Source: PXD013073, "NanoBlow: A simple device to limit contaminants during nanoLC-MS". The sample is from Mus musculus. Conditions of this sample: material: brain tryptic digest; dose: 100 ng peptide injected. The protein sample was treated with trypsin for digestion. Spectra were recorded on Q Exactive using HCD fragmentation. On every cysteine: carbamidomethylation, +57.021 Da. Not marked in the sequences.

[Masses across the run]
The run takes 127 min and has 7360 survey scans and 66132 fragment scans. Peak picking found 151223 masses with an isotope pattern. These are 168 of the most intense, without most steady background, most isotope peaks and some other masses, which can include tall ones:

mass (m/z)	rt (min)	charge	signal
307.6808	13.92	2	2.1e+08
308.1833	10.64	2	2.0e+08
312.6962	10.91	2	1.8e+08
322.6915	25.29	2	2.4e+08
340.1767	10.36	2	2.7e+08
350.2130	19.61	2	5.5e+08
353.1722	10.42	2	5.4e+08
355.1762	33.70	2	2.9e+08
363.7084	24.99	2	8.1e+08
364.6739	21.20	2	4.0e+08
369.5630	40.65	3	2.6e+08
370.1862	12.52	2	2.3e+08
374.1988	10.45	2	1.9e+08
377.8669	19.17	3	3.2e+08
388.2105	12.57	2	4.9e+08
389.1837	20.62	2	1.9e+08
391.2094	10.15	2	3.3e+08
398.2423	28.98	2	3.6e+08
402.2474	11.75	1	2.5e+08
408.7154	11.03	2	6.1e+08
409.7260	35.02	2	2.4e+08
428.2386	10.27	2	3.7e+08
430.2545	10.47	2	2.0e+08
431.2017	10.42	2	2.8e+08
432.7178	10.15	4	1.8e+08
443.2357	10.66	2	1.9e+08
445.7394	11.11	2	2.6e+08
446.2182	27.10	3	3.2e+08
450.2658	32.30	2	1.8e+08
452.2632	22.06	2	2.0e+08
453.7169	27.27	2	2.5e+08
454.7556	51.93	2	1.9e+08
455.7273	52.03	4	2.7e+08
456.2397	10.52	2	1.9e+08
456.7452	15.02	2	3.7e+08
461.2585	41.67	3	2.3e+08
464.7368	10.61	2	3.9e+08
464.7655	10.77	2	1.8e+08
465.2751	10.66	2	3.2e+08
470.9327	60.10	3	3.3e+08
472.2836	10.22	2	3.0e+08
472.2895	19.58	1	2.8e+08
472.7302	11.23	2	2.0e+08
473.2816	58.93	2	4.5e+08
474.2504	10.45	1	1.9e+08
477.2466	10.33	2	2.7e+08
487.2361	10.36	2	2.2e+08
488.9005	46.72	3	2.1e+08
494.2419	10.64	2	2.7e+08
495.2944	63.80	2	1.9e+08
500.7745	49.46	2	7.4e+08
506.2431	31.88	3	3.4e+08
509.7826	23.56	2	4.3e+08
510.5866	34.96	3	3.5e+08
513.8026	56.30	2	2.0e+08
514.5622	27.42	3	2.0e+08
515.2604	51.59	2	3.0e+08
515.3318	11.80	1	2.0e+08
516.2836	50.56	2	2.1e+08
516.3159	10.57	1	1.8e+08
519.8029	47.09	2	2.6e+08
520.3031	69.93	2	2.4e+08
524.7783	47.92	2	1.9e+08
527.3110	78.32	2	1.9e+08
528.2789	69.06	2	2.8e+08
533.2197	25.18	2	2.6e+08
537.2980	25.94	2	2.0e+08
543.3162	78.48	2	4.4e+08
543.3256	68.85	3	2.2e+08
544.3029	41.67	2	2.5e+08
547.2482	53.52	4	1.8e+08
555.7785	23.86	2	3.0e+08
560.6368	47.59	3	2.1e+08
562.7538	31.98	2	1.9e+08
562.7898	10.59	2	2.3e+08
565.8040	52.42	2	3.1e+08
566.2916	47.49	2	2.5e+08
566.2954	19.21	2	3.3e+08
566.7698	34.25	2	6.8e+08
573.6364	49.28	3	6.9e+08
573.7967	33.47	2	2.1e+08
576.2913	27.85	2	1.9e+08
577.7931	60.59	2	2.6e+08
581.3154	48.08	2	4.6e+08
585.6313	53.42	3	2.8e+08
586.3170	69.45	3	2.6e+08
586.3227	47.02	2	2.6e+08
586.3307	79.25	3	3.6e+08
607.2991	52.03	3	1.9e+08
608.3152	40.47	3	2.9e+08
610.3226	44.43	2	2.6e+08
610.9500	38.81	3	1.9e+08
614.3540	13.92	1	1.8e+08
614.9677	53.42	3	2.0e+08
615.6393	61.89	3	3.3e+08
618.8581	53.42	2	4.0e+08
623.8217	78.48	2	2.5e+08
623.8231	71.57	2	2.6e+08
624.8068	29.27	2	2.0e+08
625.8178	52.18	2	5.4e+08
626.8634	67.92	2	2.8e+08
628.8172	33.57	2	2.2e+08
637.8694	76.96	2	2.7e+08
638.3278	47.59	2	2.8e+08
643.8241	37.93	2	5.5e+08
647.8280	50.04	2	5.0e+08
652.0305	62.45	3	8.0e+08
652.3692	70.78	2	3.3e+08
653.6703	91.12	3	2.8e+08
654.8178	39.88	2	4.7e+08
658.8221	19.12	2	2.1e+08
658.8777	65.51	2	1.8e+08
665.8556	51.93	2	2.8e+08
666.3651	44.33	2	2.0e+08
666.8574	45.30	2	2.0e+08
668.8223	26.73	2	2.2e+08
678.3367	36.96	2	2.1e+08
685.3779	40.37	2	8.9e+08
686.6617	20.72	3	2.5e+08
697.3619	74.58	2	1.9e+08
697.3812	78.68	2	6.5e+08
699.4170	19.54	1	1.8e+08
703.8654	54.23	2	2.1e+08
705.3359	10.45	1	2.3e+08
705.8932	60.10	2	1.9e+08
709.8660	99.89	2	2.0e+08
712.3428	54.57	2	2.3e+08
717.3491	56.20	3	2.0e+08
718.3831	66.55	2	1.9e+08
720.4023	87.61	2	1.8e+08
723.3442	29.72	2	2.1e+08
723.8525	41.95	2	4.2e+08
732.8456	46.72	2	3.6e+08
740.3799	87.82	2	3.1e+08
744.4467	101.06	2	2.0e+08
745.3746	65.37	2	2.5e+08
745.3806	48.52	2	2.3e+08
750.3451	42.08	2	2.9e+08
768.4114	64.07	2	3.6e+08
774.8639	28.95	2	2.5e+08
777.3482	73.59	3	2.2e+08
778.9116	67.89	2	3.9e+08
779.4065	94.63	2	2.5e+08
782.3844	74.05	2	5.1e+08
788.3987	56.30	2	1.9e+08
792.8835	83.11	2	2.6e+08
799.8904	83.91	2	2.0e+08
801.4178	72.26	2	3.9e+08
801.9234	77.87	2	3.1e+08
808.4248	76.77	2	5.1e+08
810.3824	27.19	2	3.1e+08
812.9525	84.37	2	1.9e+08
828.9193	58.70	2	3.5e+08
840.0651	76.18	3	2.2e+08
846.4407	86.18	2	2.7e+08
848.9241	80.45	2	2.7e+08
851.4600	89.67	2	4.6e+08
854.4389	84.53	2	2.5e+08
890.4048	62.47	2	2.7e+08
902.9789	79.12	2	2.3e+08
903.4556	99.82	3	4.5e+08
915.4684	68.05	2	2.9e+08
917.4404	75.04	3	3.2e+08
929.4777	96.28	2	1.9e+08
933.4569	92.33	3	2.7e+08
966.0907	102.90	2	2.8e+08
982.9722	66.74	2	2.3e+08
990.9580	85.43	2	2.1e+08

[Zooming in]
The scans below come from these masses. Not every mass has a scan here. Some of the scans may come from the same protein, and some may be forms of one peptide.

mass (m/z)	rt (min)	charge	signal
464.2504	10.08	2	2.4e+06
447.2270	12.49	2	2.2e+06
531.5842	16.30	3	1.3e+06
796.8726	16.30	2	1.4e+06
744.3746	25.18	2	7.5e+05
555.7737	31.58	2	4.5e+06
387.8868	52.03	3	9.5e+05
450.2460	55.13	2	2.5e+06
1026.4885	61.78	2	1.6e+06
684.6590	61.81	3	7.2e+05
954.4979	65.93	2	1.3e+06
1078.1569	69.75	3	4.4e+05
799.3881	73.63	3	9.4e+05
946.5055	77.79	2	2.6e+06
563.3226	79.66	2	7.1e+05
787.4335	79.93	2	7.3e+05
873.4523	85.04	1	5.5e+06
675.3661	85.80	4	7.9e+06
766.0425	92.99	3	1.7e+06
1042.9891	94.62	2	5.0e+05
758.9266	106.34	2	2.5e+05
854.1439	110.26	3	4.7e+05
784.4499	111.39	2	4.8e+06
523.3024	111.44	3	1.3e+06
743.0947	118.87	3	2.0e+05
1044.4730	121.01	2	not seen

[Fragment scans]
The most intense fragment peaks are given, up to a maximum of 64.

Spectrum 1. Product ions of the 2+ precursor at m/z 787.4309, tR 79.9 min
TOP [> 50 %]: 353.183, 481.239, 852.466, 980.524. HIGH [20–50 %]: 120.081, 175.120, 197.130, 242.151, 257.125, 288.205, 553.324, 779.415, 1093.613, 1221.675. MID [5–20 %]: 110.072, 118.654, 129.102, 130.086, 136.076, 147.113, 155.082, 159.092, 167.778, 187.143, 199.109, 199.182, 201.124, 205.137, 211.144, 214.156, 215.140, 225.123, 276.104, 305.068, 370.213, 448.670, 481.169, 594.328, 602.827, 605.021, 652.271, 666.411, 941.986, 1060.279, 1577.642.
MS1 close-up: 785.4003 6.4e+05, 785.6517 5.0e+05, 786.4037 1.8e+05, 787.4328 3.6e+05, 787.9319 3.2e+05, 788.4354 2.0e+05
Peaks accounted for: {"Imm-H": 110.072, "y1": 175.120, "a2": 197.130, "int. IQ-CO": 214.156, "b2": 225.123, "int. IQ": 242.151, "int. QQ": 257.125, "y2": 288.205, "b3": 353.183, "int. IQQ": 370.213, "b4": 481.239, "y4": 553.324, "b5": 594.328, "y10-NH3++": 602.827, "y5": 666.411, "b7": 779.415, "y7": 852.466, "y8": 980.524, "y9": 1093.613, "y10": 1221.675}
Ranked matches:
1. (-17.03)-QIQQLQGELQHLR: 99%
Source protein: Coiled-coil domain-containing protein 136 (Ccdc136, Q3TVA9)

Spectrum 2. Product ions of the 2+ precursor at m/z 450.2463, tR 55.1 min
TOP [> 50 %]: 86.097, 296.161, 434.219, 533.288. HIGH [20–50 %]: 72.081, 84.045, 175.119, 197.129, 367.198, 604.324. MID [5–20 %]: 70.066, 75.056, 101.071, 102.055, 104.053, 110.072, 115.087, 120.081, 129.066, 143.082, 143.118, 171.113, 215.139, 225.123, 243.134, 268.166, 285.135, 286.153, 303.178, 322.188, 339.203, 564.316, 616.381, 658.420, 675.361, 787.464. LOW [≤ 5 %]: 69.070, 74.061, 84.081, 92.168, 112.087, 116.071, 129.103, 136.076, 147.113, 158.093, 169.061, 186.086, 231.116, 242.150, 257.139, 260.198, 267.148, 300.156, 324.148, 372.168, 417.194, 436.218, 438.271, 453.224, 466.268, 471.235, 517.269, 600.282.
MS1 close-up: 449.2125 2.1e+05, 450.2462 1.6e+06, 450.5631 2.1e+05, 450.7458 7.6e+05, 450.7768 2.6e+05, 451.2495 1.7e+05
Peaks accounted for: {"Imm-V": 72.081, "a1": 84.045, "Imm-L/I": 86.097, "Imm-Q": 101.071, "Imm-M": 104.053, "Imm-R-NH3": 112.087, "int. AA-CO": 115.087, "int. AA": 143.082, "int. AV-CO": 143.118, "y1-NH3": 158.093, "int. AV": 171.113, "y1": 175.119, "a2": 197.129, "b2": 225.123, "int. VM": 231.116, "int. AAV": 242.150, "y4++": 267.148, "a3": 268.166, "y2-NH3": 286.153, "b3": 296.161, "y2": 303.178, "a4": 339.203, "b4": 367.198, "y3-NH3": 417.194, "y3": 434.219, "a5": 438.271, "b5": 466.268, "y4": 533.288, "y5": 604.324, "y6": 675.361}
Ranked matches:
1. (-17.03)-QIAAVMQR: 99%
Source protein: Aspartate aminotransferase, cytoplasmic (Got1, P05201)
Probable second peptide in the scan: HFSVEGQLEFR, charge 3, m/z 450.23; its peaks: b2 285.135, y2 322.188, b3 372.168, b4 471.235, y4 564.316, b5 600.282

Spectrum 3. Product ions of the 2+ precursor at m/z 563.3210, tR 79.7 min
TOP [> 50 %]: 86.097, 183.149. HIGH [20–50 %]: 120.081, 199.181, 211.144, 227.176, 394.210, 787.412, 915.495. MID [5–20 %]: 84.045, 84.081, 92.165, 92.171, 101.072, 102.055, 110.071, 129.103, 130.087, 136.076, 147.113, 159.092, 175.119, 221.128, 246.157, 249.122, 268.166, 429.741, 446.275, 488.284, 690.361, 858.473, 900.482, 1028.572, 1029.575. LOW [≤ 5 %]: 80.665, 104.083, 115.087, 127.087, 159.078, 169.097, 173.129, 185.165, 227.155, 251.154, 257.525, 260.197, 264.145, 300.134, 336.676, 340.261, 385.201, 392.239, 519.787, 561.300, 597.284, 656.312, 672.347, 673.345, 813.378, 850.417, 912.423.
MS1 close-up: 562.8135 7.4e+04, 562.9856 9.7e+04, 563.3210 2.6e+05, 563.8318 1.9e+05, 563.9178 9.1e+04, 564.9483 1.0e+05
Peaks accounted for: {"Imm-K-NH3": 84.081, "Imm-L/I": 86.097, "y1-H2O": 129.103, "y1-NH3": 130.087, "y1": 147.113, "Imm-W": 159.092, "a2": 183.149, "b2": 211.144, "y2": 260.197, "b3": 268.166, "y7++": 429.741, "y3": 446.275, "y4": 561.300, "y7": 858.473, "y8": 915.495, "y9": 1028.572, "y9 13C": 1029.575}
Ranked matches:
1. PLGPSLDWLK: 99%
Source protein: NADH dehydrogenase [ubiquinone] 1 alpha subcomplex subunit 3 (Ndufa3, Q9CQ91)

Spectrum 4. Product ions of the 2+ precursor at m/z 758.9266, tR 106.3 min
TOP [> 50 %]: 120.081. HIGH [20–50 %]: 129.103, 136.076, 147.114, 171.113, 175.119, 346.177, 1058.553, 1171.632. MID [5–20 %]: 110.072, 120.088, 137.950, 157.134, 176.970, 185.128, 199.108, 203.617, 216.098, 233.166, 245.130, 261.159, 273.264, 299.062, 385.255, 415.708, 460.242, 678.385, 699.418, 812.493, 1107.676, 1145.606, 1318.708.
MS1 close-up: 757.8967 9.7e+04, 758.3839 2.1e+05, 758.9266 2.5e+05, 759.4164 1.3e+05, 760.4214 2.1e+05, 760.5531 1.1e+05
Peaks accounted for: {"Imm-F": 120.081, "a2": 171.113, "y1": 175.119, "b2": 199.108, "int. FI-CO": 233.166, "int. PF": 245.130, "int. FI": 261.159, "b3": 346.177, "y3": 385.255, "y6": 699.418, "y7": 812.493, "y9": 1058.553, "y10": 1171.632, "y11": 1318.708}
Ranked matches:
1. TPFIDMLNSLPLR: 90%
Source protein: Non-lysosomal glucosylceramidase (Gba2, Q69ZF3)

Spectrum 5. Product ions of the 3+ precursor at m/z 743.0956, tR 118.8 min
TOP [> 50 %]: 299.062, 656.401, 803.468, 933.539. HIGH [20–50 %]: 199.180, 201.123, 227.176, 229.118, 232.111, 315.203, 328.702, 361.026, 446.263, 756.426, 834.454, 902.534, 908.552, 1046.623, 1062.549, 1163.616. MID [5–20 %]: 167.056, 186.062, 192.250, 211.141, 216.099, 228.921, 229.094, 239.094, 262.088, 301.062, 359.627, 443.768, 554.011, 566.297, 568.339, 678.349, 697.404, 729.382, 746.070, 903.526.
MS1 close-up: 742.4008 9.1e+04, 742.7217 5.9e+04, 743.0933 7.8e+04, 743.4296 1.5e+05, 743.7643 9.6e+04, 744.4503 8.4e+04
Peaks accounted for: {"a2": 199.180, "y2-NH3": 201.123, "b2": 227.176, "int. NGG": 229.094, "int. ID": 229.118, "int. TC": 262.088, "y6++": 328.702, "y4": 446.263, "b6": 568.339, "y6": 656.401, "y7": 803.468, "y8": 902.534, "b10": 908.552, "b12-H2O": 1046.623, "y9": 1062.549, "y10": 1163.616}
Ranked matches:
1. LINGGIAGLVGVTCVFPIDLAK: 90%
Source protein: Mitochondrial glutamate carrier 2 (Slc25a18, Q9DB41)

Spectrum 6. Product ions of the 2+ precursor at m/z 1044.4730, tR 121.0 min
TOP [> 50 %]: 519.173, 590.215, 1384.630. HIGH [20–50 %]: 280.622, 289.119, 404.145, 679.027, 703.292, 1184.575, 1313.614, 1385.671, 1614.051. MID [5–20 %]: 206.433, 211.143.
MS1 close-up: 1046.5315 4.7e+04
Peaks accounted for: {"y10": 1313.614, "y11": 1384.630}
Ranked matches:
1. EALQCTAYPEVQSFCQR as its M+1 isotope: 55%
2. EALQ(+0.98)CTAYPEVQSFCQR: 5%
Source protein: NACHT domain- and WD repeat-containing protein 1 (Nwd1, A6H603), if the peptide is right

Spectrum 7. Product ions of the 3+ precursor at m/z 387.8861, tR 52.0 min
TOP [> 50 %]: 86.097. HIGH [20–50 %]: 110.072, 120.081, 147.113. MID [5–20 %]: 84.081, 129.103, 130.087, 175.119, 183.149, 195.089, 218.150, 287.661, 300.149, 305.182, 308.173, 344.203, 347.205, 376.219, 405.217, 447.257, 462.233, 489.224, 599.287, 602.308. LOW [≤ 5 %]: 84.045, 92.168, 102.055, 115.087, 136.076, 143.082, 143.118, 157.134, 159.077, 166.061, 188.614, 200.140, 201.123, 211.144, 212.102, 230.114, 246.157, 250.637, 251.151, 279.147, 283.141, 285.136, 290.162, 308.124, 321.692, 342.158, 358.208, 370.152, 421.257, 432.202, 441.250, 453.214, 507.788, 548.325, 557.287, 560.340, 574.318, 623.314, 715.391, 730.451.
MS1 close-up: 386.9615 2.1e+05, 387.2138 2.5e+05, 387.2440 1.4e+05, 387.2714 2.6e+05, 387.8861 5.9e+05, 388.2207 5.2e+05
Peaks accounted for: {"Imm-K-NH3": 84.081, "Imm-L/I": 86.097, "Imm-H": 110.072, "int. AA-CO": 115.087, "Imm-F": 120.081, "y1-H2O": 129.103, "y1-NH3": 130.087, "int. AA": 143.082, "y1": 147.113, "int. AS": 159.077, "y4++": 188.614, "int. HG": 195.089, "y2-H2O": 200.140, "y2-NH3": 201.123, "int. AAS-H2O": 212.102, "y2": 218.150, "int. AAS": 230.114, "int. FH": 285.136, "y3": 305.182, "int. HGL": 308.173, "int. FHG": 342.158, "y4-H2O": 358.208, "y4": 376.219, "int. HGLL": 421.257, "b3": 432.202, "y5": 447.257, "b4": 489.224, "y10++": 507.788, "y6": 560.340, "a5": 574.318, "b5": 602.308, "b6": 715.391, "y8": 730.451}
Ranked matches:
1. FFHGLLAASAK: 99%
Source protein: Histamine N-methyltransferase (Hnmt, Q91VF2)

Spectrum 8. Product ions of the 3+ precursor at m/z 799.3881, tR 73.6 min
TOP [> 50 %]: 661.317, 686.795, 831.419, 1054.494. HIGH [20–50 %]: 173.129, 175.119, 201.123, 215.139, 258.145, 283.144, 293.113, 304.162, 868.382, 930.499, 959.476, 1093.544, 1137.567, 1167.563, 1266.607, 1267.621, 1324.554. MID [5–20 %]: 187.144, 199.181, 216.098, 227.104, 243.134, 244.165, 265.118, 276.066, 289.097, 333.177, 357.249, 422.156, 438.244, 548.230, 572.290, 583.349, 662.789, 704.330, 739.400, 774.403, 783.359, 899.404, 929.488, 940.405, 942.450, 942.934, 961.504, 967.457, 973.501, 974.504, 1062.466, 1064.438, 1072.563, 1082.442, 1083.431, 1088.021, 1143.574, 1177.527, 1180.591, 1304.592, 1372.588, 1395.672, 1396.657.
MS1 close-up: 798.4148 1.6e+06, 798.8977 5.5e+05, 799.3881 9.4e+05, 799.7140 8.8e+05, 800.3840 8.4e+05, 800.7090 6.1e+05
Peaks accounted for: {"y1": 175.119, "a2": 215.139, "b2": 243.134, "y2": 304.162, "y4": 548.230, "y5": 661.317, "b12++": 662.789, "y6": 774.403, "b14++": 783.359, "y7": 831.419, "y8-NH3": 942.450, "y8": 959.476, "b10-H2O": 1064.438, "y9": 1072.563, "b10": 1082.442, "b11-H2O": 1177.527, "b12": 1324.554}
Ranked matches:
1. ELAGQHEDDSLELQGLLEDER: 99%
Source protein: Coiled-coil domain-containing protein 136 (Ccdc136, Q3TVA9)

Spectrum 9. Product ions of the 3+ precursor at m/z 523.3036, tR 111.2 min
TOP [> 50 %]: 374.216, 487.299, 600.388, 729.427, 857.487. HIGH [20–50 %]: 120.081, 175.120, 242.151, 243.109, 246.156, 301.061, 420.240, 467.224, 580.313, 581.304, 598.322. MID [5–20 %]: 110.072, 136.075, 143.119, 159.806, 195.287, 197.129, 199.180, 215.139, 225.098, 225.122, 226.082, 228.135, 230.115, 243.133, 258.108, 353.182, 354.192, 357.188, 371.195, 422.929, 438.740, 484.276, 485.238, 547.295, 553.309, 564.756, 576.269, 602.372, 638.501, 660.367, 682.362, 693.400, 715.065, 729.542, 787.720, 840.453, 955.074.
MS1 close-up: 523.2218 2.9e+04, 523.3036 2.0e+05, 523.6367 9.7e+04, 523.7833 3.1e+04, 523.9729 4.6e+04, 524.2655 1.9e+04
Peaks accounted for: {"y1": 175.120, "a2": 215.139, "b2-H2O": 225.122, "int. NL": 228.135, "int. QE-CO": 230.115, "int. LQ": 242.151, "int. QN": 243.109, "b2": 243.133, "y2": 246.156, "int. QE": 258.108, "b3-H2O": 353.182, "y3-NH3": 357.188, "b3": 371.195, "y3": 374.216, "y7-H2O++": 420.240, "b4-H2O": 467.224, "int. LIQE": 484.276, "b4": 485.238, "y4": 487.299, "b5-H2O": 580.313, "b5": 598.322, "y5": 600.388, "b6-H2O": 693.400, "y6": 729.427, "y7-NH3": 840.453, "y7": 857.487}
Ranked matches:
1. ELQNLIQELLQAR: 99%
Source protein: Calbindin (Calb1, P12658)

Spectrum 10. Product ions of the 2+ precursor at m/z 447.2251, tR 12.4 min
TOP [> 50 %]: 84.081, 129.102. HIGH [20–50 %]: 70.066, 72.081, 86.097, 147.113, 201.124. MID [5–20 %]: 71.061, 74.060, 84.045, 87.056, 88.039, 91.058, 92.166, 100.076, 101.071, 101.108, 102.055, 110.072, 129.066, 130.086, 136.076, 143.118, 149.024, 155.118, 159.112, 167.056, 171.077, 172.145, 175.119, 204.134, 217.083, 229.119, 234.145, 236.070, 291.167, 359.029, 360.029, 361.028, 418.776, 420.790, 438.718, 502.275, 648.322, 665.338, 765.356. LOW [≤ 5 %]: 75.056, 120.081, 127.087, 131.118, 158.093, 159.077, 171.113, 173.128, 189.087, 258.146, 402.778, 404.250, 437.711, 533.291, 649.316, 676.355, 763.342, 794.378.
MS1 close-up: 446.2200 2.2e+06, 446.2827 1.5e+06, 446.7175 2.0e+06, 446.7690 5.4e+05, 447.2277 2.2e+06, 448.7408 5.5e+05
Peaks accounted for: {"Imm-V": 72.081, "Imm-E-H2O": 84.045, "Imm-Q": 101.071, "Imm-E": 102.055, "Imm-Y": 136.076, "y1-NH3": 158.093, "y1": 175.119, "a2": 201.124, "b2": 229.119, "p-NH3++": 438.718, "y4": 502.275, "y5": 665.338, "y6": 794.378}
Ranked matches:
1. VEYAQQR: 80%
Source protein: Transmembrane protein 9B (Tmem9b, Q9JJR8), if the peptide is right

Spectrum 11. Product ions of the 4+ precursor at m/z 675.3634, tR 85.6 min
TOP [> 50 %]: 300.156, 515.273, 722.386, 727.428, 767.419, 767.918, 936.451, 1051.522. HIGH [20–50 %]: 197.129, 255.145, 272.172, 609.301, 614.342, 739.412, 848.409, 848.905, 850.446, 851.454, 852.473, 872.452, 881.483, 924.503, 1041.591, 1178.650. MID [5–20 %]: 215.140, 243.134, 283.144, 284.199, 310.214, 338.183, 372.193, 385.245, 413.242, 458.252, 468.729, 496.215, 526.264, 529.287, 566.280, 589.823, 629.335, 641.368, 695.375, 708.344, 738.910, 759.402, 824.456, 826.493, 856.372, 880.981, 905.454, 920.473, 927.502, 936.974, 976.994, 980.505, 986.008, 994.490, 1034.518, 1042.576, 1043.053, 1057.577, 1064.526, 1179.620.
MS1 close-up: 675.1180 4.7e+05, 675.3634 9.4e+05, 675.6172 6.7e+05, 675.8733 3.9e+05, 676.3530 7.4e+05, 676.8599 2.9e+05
Peaks accounted for: {"y2-NH3": 255.145, "y2": 272.172, "int. SHL": 338.183, "y3": 458.252, "b5": 496.215, "y4": 515.273, "b11++": 526.264, "y10++": 589.823, "b6": 609.301, "y5": 614.342, "b21+++": 695.375, "b7": 722.386, "y6": 727.428, "y13++": 738.910, "y13++ 13C": 739.412, "y14++": 767.419, "y14++ 13C": 767.918, "y7": 826.493, "b8": 850.446, "b8 13C": 851.454, "y16++": 852.473, "y17++": 880.981, "y17++ 13C": 881.483, "y18++": 924.503, "b20-H2O++": 976.994, "b20++": 986.008, "b10": 994.490, "y9": 1041.591, "b11": 1051.522, "y10": 1178.650}
Ranked matches:
1. DGVSHLIQSGGLGGLQHNTVLVGWPR as its M+1 isotope: 90%
Source protein: Solute carrier family 12 member 5 (Slc12a5, Q91V14)

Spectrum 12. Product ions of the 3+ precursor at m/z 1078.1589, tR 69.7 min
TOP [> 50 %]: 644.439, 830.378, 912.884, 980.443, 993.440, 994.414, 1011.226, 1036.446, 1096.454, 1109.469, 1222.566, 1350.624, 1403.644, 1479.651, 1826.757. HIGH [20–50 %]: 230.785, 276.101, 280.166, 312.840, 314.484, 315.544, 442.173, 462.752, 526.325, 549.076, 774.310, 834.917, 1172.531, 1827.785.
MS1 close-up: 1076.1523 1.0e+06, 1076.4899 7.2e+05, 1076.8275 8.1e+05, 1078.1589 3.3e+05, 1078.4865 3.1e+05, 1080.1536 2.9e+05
Peaks accounted for: {"y8": 980.443, "b11": 1096.454, "y9": 1109.469, "y10": 1222.566, "y12": 1350.624, "y13": 1479.651}
Ranked matches:
1. SHVDEAGEAEAAASEQGLEGALECSDETLQK as its M+1 isotope: 60%
Source protein: T-complex protein 11-like protein 1 (Tcp11l1, Q8BTG3), if the peptide is right

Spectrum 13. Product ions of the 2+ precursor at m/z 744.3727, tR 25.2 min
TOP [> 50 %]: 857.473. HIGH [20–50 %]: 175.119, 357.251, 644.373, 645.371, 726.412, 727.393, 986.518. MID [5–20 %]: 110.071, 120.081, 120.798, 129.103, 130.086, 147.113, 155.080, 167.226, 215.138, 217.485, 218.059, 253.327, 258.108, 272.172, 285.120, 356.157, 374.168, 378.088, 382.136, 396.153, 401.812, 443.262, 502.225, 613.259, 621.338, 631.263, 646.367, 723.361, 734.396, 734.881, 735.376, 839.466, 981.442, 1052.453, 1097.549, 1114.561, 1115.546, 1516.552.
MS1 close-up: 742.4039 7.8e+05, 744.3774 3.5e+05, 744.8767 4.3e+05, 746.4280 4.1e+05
Peaks accounted for: {"y1-H2O": 129.103, "y1-NH3": 130.086, "y1": 147.113, "int. QE": 258.108, "b4-H2O": 285.120, "b5-H2O": 356.157, "y3": 357.251, "b5": 374.168, "b6": 502.225, "b7-H2O": 613.259, "b7": 631.263, "p-H2O++": 735.376, "y8-H2O": 839.466, "y8": 857.473, "y9": 986.518, "y10-NH3": 1097.549, "y10": 1114.561}
Ranked matches:
1. AGSSAQEPSSQTPLK: 90%
Source protein: C-Jun-amino-terminal kinase-interacting protein 4 (Spag9, Q58A65)

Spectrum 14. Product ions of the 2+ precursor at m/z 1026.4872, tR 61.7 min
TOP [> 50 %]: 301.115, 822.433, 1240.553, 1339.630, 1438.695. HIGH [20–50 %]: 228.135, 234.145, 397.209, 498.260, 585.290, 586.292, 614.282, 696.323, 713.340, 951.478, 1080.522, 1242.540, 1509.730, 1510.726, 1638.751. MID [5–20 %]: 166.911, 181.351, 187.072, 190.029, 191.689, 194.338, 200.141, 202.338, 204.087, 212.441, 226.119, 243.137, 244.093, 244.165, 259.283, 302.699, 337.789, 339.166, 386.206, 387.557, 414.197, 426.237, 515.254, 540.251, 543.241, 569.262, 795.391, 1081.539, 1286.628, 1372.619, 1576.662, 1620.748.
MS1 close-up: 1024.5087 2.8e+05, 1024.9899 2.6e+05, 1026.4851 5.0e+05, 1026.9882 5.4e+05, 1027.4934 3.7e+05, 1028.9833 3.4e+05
Peaks accounted for: {"b2": 187.072, "int. NL-CO": 200.141, "int. PQ": 226.119, "int. NL": 228.135, "y2": 234.145, "int. LE": 243.137, "int. EN": 244.093, "b3": 301.115, "a4": 386.206, "y3": 397.209, "b4": 414.197, "int. PQVT": 426.237, "y4": 498.260, "b5": 543.241, "b6": 614.282, "b7-NH3": 696.323, "b7": 713.340, "b8-NH3": 795.391, "y7": 822.433, "y8": 951.478, "y9": 1080.522, "y10": 1240.553, "y11": 1339.630, "y12": 1438.695, "y13": 1509.730, "y13 13C": 1510.726, "y14-H2O": 1620.748, "y14": 1638.751}
Ranked matches:
1. GENLEAVVCEEPQVTYSK: 99%
Source protein: CD99 antigen-like protein 2 (Cd99l2, Q8BIF0)

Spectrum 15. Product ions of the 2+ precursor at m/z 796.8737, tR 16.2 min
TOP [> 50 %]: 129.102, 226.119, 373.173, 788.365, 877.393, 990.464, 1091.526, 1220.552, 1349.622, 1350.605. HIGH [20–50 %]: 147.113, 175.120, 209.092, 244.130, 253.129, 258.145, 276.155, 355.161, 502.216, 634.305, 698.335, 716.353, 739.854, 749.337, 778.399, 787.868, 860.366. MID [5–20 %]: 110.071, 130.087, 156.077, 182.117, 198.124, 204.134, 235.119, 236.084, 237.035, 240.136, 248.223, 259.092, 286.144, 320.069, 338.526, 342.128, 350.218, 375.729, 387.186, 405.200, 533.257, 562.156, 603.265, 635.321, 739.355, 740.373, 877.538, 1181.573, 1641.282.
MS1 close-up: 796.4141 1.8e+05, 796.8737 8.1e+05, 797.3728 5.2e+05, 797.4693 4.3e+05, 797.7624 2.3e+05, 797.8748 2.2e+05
Peaks accounted for: {"y1-H2O": 129.102, "y1-NH3": 130.087, "y1": 147.113, "b2-H2O": 226.119, "b2": 244.130, "y2-H2O": 258.145, "int. EE": 259.092, "y2": 276.155, "b3-H2O": 355.161, "b3": 373.173, "y3-H2O": 387.186, "y3": 405.200, "b4": 502.216, "y4": 533.257, "b5": 603.265, "y5": 634.305, "b6-H2O": 698.335, "b6": 716.353, "y12++": 739.355, "y12++ 13C": 739.854, "y6": 749.337, "p-H2O++": 787.868, "p-NH3++": 788.365, "y7-NH3": 860.366, "y7": 877.393, "y9": 1091.526, "y11": 1349.622}
Ranked matches:
1. DKEETIQDTQEEK: 99%
Source protein: Band 4.1-like protein 2 (Epb41l2, O70318)

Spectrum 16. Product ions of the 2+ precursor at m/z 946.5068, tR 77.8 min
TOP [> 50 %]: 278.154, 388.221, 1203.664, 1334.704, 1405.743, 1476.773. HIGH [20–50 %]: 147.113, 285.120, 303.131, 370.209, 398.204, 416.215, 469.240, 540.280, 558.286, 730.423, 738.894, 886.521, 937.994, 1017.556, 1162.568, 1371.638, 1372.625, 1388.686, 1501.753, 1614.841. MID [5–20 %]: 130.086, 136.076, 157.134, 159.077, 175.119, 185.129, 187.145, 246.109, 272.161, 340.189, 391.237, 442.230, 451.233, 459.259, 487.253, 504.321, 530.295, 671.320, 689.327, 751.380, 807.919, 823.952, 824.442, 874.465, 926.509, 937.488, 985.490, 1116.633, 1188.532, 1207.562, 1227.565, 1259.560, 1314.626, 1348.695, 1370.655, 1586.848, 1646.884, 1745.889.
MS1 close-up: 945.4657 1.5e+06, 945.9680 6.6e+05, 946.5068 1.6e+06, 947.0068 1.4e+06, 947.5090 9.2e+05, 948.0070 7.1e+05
Peaks accounted for: {"y1-NH3": 130.086, "y1": 147.113, "int. IA-CO": 157.134, "int. GT": 159.077, "int. IA": 185.129, "b3": 246.109, "int. TGI": 272.161, "y2": 278.154, "b4-H2O": 285.120, "b4": 303.131, "int. PEL": 340.189, "a5": 388.221, "y3": 391.237, "b5-H2O": 398.204, "b5": 416.215, "a6": 459.259, "b6-H2O": 469.240, "b6": 487.253, "y4": 504.321, "a7": 530.295, "b7-H2O": 540.280, "b7": 558.286, "b8-H2O": 671.320, "b8": 689.327, "y6": 730.423, "y13++": 738.894, "b15++": 751.380, "b16++": 807.919, "y15++": 823.952, "y16++": 874.465, "y7": 886.521, "p-H2O++": 937.488, "p-NH3++": 937.994, "y8": 1017.556, "y9": 1116.633, "b12": 1162.568, "y10": 1203.664, "y11": 1334.704, "b14-H2O": 1370.655, "b14-NH3": 1371.638, "b14": 1388.686, "y12": 1405.743, "y13": 1476.773, "b15": 1501.753, "a16": 1586.848, "b16": 1614.841, "y15": 1646.884, "b17": 1745.889}
Ranked matches:
1. SGTGIAAMSVMRPELIMK: 99%
Source protein: V-type proton ATPase 16 kDa proteolipid subunit c (Atp6v0c, P63082)

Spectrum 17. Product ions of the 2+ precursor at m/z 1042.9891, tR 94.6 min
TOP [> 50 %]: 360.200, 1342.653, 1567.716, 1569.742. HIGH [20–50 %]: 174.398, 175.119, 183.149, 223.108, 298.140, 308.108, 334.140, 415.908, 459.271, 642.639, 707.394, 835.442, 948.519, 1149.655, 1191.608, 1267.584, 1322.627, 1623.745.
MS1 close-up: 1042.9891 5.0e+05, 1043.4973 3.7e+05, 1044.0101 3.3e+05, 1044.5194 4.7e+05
Peaks accounted for: {"y1": 175.119, "b3-H2O": 298.140, "int. FGE": 334.140, "y3": 360.200, "y4": 459.271, "y6": 707.394, "y7": 835.442, "y8": 948.519, "y10": 1191.608, "y11": 1322.627}
Ranked matches:
1. DSIFGENMNELQTFVANR: 90%
Source protein: Glutamate receptor ionotropic, NMDA 2A (Grin2a, P35436)

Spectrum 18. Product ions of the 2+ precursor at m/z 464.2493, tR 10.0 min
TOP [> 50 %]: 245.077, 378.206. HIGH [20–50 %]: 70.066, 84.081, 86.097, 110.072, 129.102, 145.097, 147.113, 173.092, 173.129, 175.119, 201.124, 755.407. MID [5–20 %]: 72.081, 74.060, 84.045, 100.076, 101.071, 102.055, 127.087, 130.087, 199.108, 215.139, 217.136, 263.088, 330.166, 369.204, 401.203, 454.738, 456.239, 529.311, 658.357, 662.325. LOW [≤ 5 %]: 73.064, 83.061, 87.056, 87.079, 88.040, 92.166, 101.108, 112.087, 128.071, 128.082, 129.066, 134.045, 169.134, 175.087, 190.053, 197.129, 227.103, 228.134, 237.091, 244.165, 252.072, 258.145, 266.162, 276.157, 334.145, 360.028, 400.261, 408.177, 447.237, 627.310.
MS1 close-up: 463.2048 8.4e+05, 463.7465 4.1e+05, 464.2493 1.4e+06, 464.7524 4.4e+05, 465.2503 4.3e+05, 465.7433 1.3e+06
Peaks accounted for: {"Imm-P": 70.066, "Imm-T": 74.060, "Imm-E-H2O": 84.045, "Imm-K-NH3": 84.081, "Imm-K": 101.108, "Imm-E": 102.055, "Imm-R-NH3": 112.087, "y1-H2O": 129.102, "y1-NH3": 130.087, "a2": 145.097, "y1": 147.113, "b2": 173.092, "y2": 244.165, "y6-H2O++": 369.204, "y6++": 378.206, "y4": 529.311, "y5": 658.357, "y6": 755.407}
Ranked matches:
1. ATPEERPK: 99%
Source protein: Glucose-6-phosphate 1-dehydrogenase X (G6pdx, Q00612) (or a close relative)

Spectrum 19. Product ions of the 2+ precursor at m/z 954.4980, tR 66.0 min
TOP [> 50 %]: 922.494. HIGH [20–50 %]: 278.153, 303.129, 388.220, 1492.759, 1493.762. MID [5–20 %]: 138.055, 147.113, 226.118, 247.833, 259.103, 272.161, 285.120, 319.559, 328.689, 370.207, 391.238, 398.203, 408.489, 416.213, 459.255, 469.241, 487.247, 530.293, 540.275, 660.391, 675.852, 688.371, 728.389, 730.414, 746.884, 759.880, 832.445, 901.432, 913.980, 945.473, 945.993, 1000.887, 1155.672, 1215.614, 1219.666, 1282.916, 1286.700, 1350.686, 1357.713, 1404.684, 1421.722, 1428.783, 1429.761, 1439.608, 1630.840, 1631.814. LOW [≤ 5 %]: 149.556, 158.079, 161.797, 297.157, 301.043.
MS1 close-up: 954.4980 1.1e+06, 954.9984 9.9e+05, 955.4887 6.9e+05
Compared with scan 16, the neutral mass is about 15.98 Da heavier. Recurring here: that scan's b4, b5, b6, y1, y2, y3 and y6. Shifted by that mass: scan 16's b14 to 1404.684, b16 to 1630.840, y10 to 1219.666, y11 to 1350.686, y12 to 1421.722.
Peaks accounted for: {"y1": 147.113, "int. TGI": 272.161, "y2": 278.153, "b4-H2O": 285.120, "b4": 303.129, "a5": 388.220, "y3": 391.238, "b5-H2O": 398.203, "b5": 416.213, "a6": 459.255, "b6-H2O": 469.241, "b6": 487.247, "b7-H2O": 540.275, "y11++": 675.852, "y6": 730.414, "y13++": 746.884, "p-CH4SO++": 922.494, "p-H2O++": 945.473, "p-NH3++": 945.993, "y10": 1219.666, "y11-CH4SO": 1286.700, "y11": 1350.686, "b14": 1404.684, "y12": 1421.722, "y13": 1492.759, "y13 13C": 1493.762, "b16": 1630.840}
Ranked matches:
1. SGTGIAAMSVM(+15.99)RPELIMK: 95%
Source protein: V-type proton ATPase 16 kDa proteolipid subunit c (Atp6v0c, P63082)

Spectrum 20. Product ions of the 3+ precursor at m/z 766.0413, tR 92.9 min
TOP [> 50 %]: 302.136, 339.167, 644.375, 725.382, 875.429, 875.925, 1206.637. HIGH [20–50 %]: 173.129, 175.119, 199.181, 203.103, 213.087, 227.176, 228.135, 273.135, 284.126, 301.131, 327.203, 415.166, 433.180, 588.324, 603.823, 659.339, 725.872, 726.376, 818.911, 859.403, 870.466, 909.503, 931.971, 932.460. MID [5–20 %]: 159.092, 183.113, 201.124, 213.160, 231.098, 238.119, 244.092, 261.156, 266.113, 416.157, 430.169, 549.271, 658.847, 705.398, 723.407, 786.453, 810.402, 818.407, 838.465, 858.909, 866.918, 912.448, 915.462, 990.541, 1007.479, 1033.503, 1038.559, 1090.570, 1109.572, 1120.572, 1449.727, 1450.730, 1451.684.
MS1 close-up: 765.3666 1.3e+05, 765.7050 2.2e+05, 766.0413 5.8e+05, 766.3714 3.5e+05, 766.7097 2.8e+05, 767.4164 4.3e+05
Peaks accounted for: {"Imm-W": 159.092, "y1": 175.119, "a2": 203.103, "b2-H2O": 213.087, "int. IN": 228.135, "b2": 231.098, "int. DQ": 244.092, "int. NW-CO": 273.135, "b3-H2O": 284.126, "int. NW": 301.131, "b3": 302.136, "b4-H2O": 415.166, "int. NWD": 416.157, "b4": 433.180, "y4": 588.324, "y10++": 603.823, "y11-H2O++": 658.847, "y11-NH3++": 659.339, "y5": 725.382, "y13++": 818.407, "y13++ 13C": 818.911, "y6": 838.465, "y14-NH3++": 866.918, "y14++": 875.429, "y14++ 13C": 875.925, "y7": 909.503, "y15++": 931.971, "y8": 1038.559, "y9": 1109.572, "y10": 1206.637, "y12": 1449.727, "y12 13C": 1450.730}
Ranked matches:
1. ETAMINWDQPAEAIHNWIR as its M+1 isotope: 75%
2. ETAMIN(+0.98)WDQPAEAIHNWIR: 15%
Source protein: Cytosolic 10-formyltetrahydrofolate dehydrogenase (Aldh1l1, Q8R0Y6)

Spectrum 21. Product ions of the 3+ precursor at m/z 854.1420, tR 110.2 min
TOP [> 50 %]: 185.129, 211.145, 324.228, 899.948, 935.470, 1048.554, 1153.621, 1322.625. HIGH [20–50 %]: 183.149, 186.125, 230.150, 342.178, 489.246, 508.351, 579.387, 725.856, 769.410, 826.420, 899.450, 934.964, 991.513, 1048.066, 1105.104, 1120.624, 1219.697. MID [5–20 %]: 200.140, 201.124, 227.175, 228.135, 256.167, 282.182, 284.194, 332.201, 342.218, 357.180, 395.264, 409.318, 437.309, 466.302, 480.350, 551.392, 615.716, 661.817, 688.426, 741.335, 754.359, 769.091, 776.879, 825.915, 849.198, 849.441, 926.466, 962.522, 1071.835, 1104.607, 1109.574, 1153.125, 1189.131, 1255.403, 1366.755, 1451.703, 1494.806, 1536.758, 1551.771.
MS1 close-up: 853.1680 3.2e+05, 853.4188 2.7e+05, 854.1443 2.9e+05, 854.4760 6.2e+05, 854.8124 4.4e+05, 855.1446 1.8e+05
Peaks accounted for: {"b2": 185.129, "b3": 256.167, "int. LAP": 282.182, "int. PLL": 324.228, "int. LAPL": 395.264, "b5": 466.302, "int. PLLLA": 508.351, "a6": 551.392, "b6": 579.387, "y12++": 661.817, "y13++": 725.856, "y6": 741.335, "y15++": 825.915, "y15++ 13C": 826.420, "y16++": 899.450, "y16++ 13C": 899.948, "y17-NH3++": 926.466, "y17++": 934.964, "y17++ 13C": 935.470, "y18++": 991.513, "y19++": 1048.066, "y20++": 1104.607, "y20++ 13C": 1105.104, "y21++": 1153.125, "y12": 1322.625, "y14": 1551.771}
Ranked matches:
1. ALAPLLLAFVTKPNGALETCSFAR: 99%
Source protein: Ran GTPase-activating protein 1 (Rangap1, P46061)

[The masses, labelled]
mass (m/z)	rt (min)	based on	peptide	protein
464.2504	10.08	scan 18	ATPEERPK	G6pdx (or a close relative)
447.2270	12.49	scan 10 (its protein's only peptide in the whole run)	VEYAQQR (uncertain)	Tmem9b, if the peptide is right (rests on one peptide)
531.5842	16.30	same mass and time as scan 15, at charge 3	DKEETIQDTQEEK	Epb41l2
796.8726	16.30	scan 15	DKEETIQDTQEEK	Epb41l2
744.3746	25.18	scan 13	AGSSAQEPSSQTPLK	Spag9
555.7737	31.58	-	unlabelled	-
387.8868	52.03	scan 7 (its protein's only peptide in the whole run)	FFHGLLAASAK	Hnmt (rests on one peptide)
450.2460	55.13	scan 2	(-17.03)-QIAAVMQR	Got1
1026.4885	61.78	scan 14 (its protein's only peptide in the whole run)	GENLEAVVCEEPQVTYSK	Cd99l2 (rests on one peptide)
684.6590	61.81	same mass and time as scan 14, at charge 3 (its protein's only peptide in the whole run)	GENLEAVVCEEPQVTYSK	Cd99l2 (rests on one peptide)
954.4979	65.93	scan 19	SGTGIAAMSVM(+15.99)RPELIMK	Atp6v0c
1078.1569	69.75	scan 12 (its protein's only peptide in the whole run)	SHVDEAGEAEAAASEQGLEGALECSDETLQK as its M+1 isotope (uncertain)	Tcp11l1, if the peptide is right (rests on one peptide)
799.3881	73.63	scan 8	ELAGQHEDDSLELQGLLEDER	Ccdc136
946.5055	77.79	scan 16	SGTGIAAMSVMRPELIMK	Atp6v0c
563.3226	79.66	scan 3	PLGPSLDWLK	Ndufa3
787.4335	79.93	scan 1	(-17.03)-QIQQLQGELQHLR	Ccdc136
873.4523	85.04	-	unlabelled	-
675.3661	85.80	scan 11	DGVSHLIQSGGLGGLQHNTVLVGWPR as its M+1 isotope	Slc12a5
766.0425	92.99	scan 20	ETAMINWDQPAEAIHNWIR as its M+1 isotope (modification uncertain)	Aldh1l1
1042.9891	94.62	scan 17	DSIFGENMNELQTFVANR	Grin2a
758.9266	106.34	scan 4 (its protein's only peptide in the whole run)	TPFIDMLNSLPLR	Gba2 (rests on one peptide)
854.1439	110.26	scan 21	ALAPLLLAFVTKPNGALETCSFAR	Rangap1
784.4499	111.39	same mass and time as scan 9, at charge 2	ELQNLIQELLQAR	Calb1
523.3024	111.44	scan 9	ELQNLIQELLQAR	Calb1
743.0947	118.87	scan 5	LINGGIAGLVGVTCVFPIDLAK	Slc25a18
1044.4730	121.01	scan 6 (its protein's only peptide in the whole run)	EALQCTAYPEVQSFCQR as its M+1 isotope (uncertain)	Nwd1, if the peptide is right (rests on one peptide)

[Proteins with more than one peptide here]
- Scans 1 and 8: 2 peptides of Coiled-coil domain-containing protein 136 (Ccdc136, Q3TVA9). These scans cover residues 75-95 and 108-120 of its 1136 residues.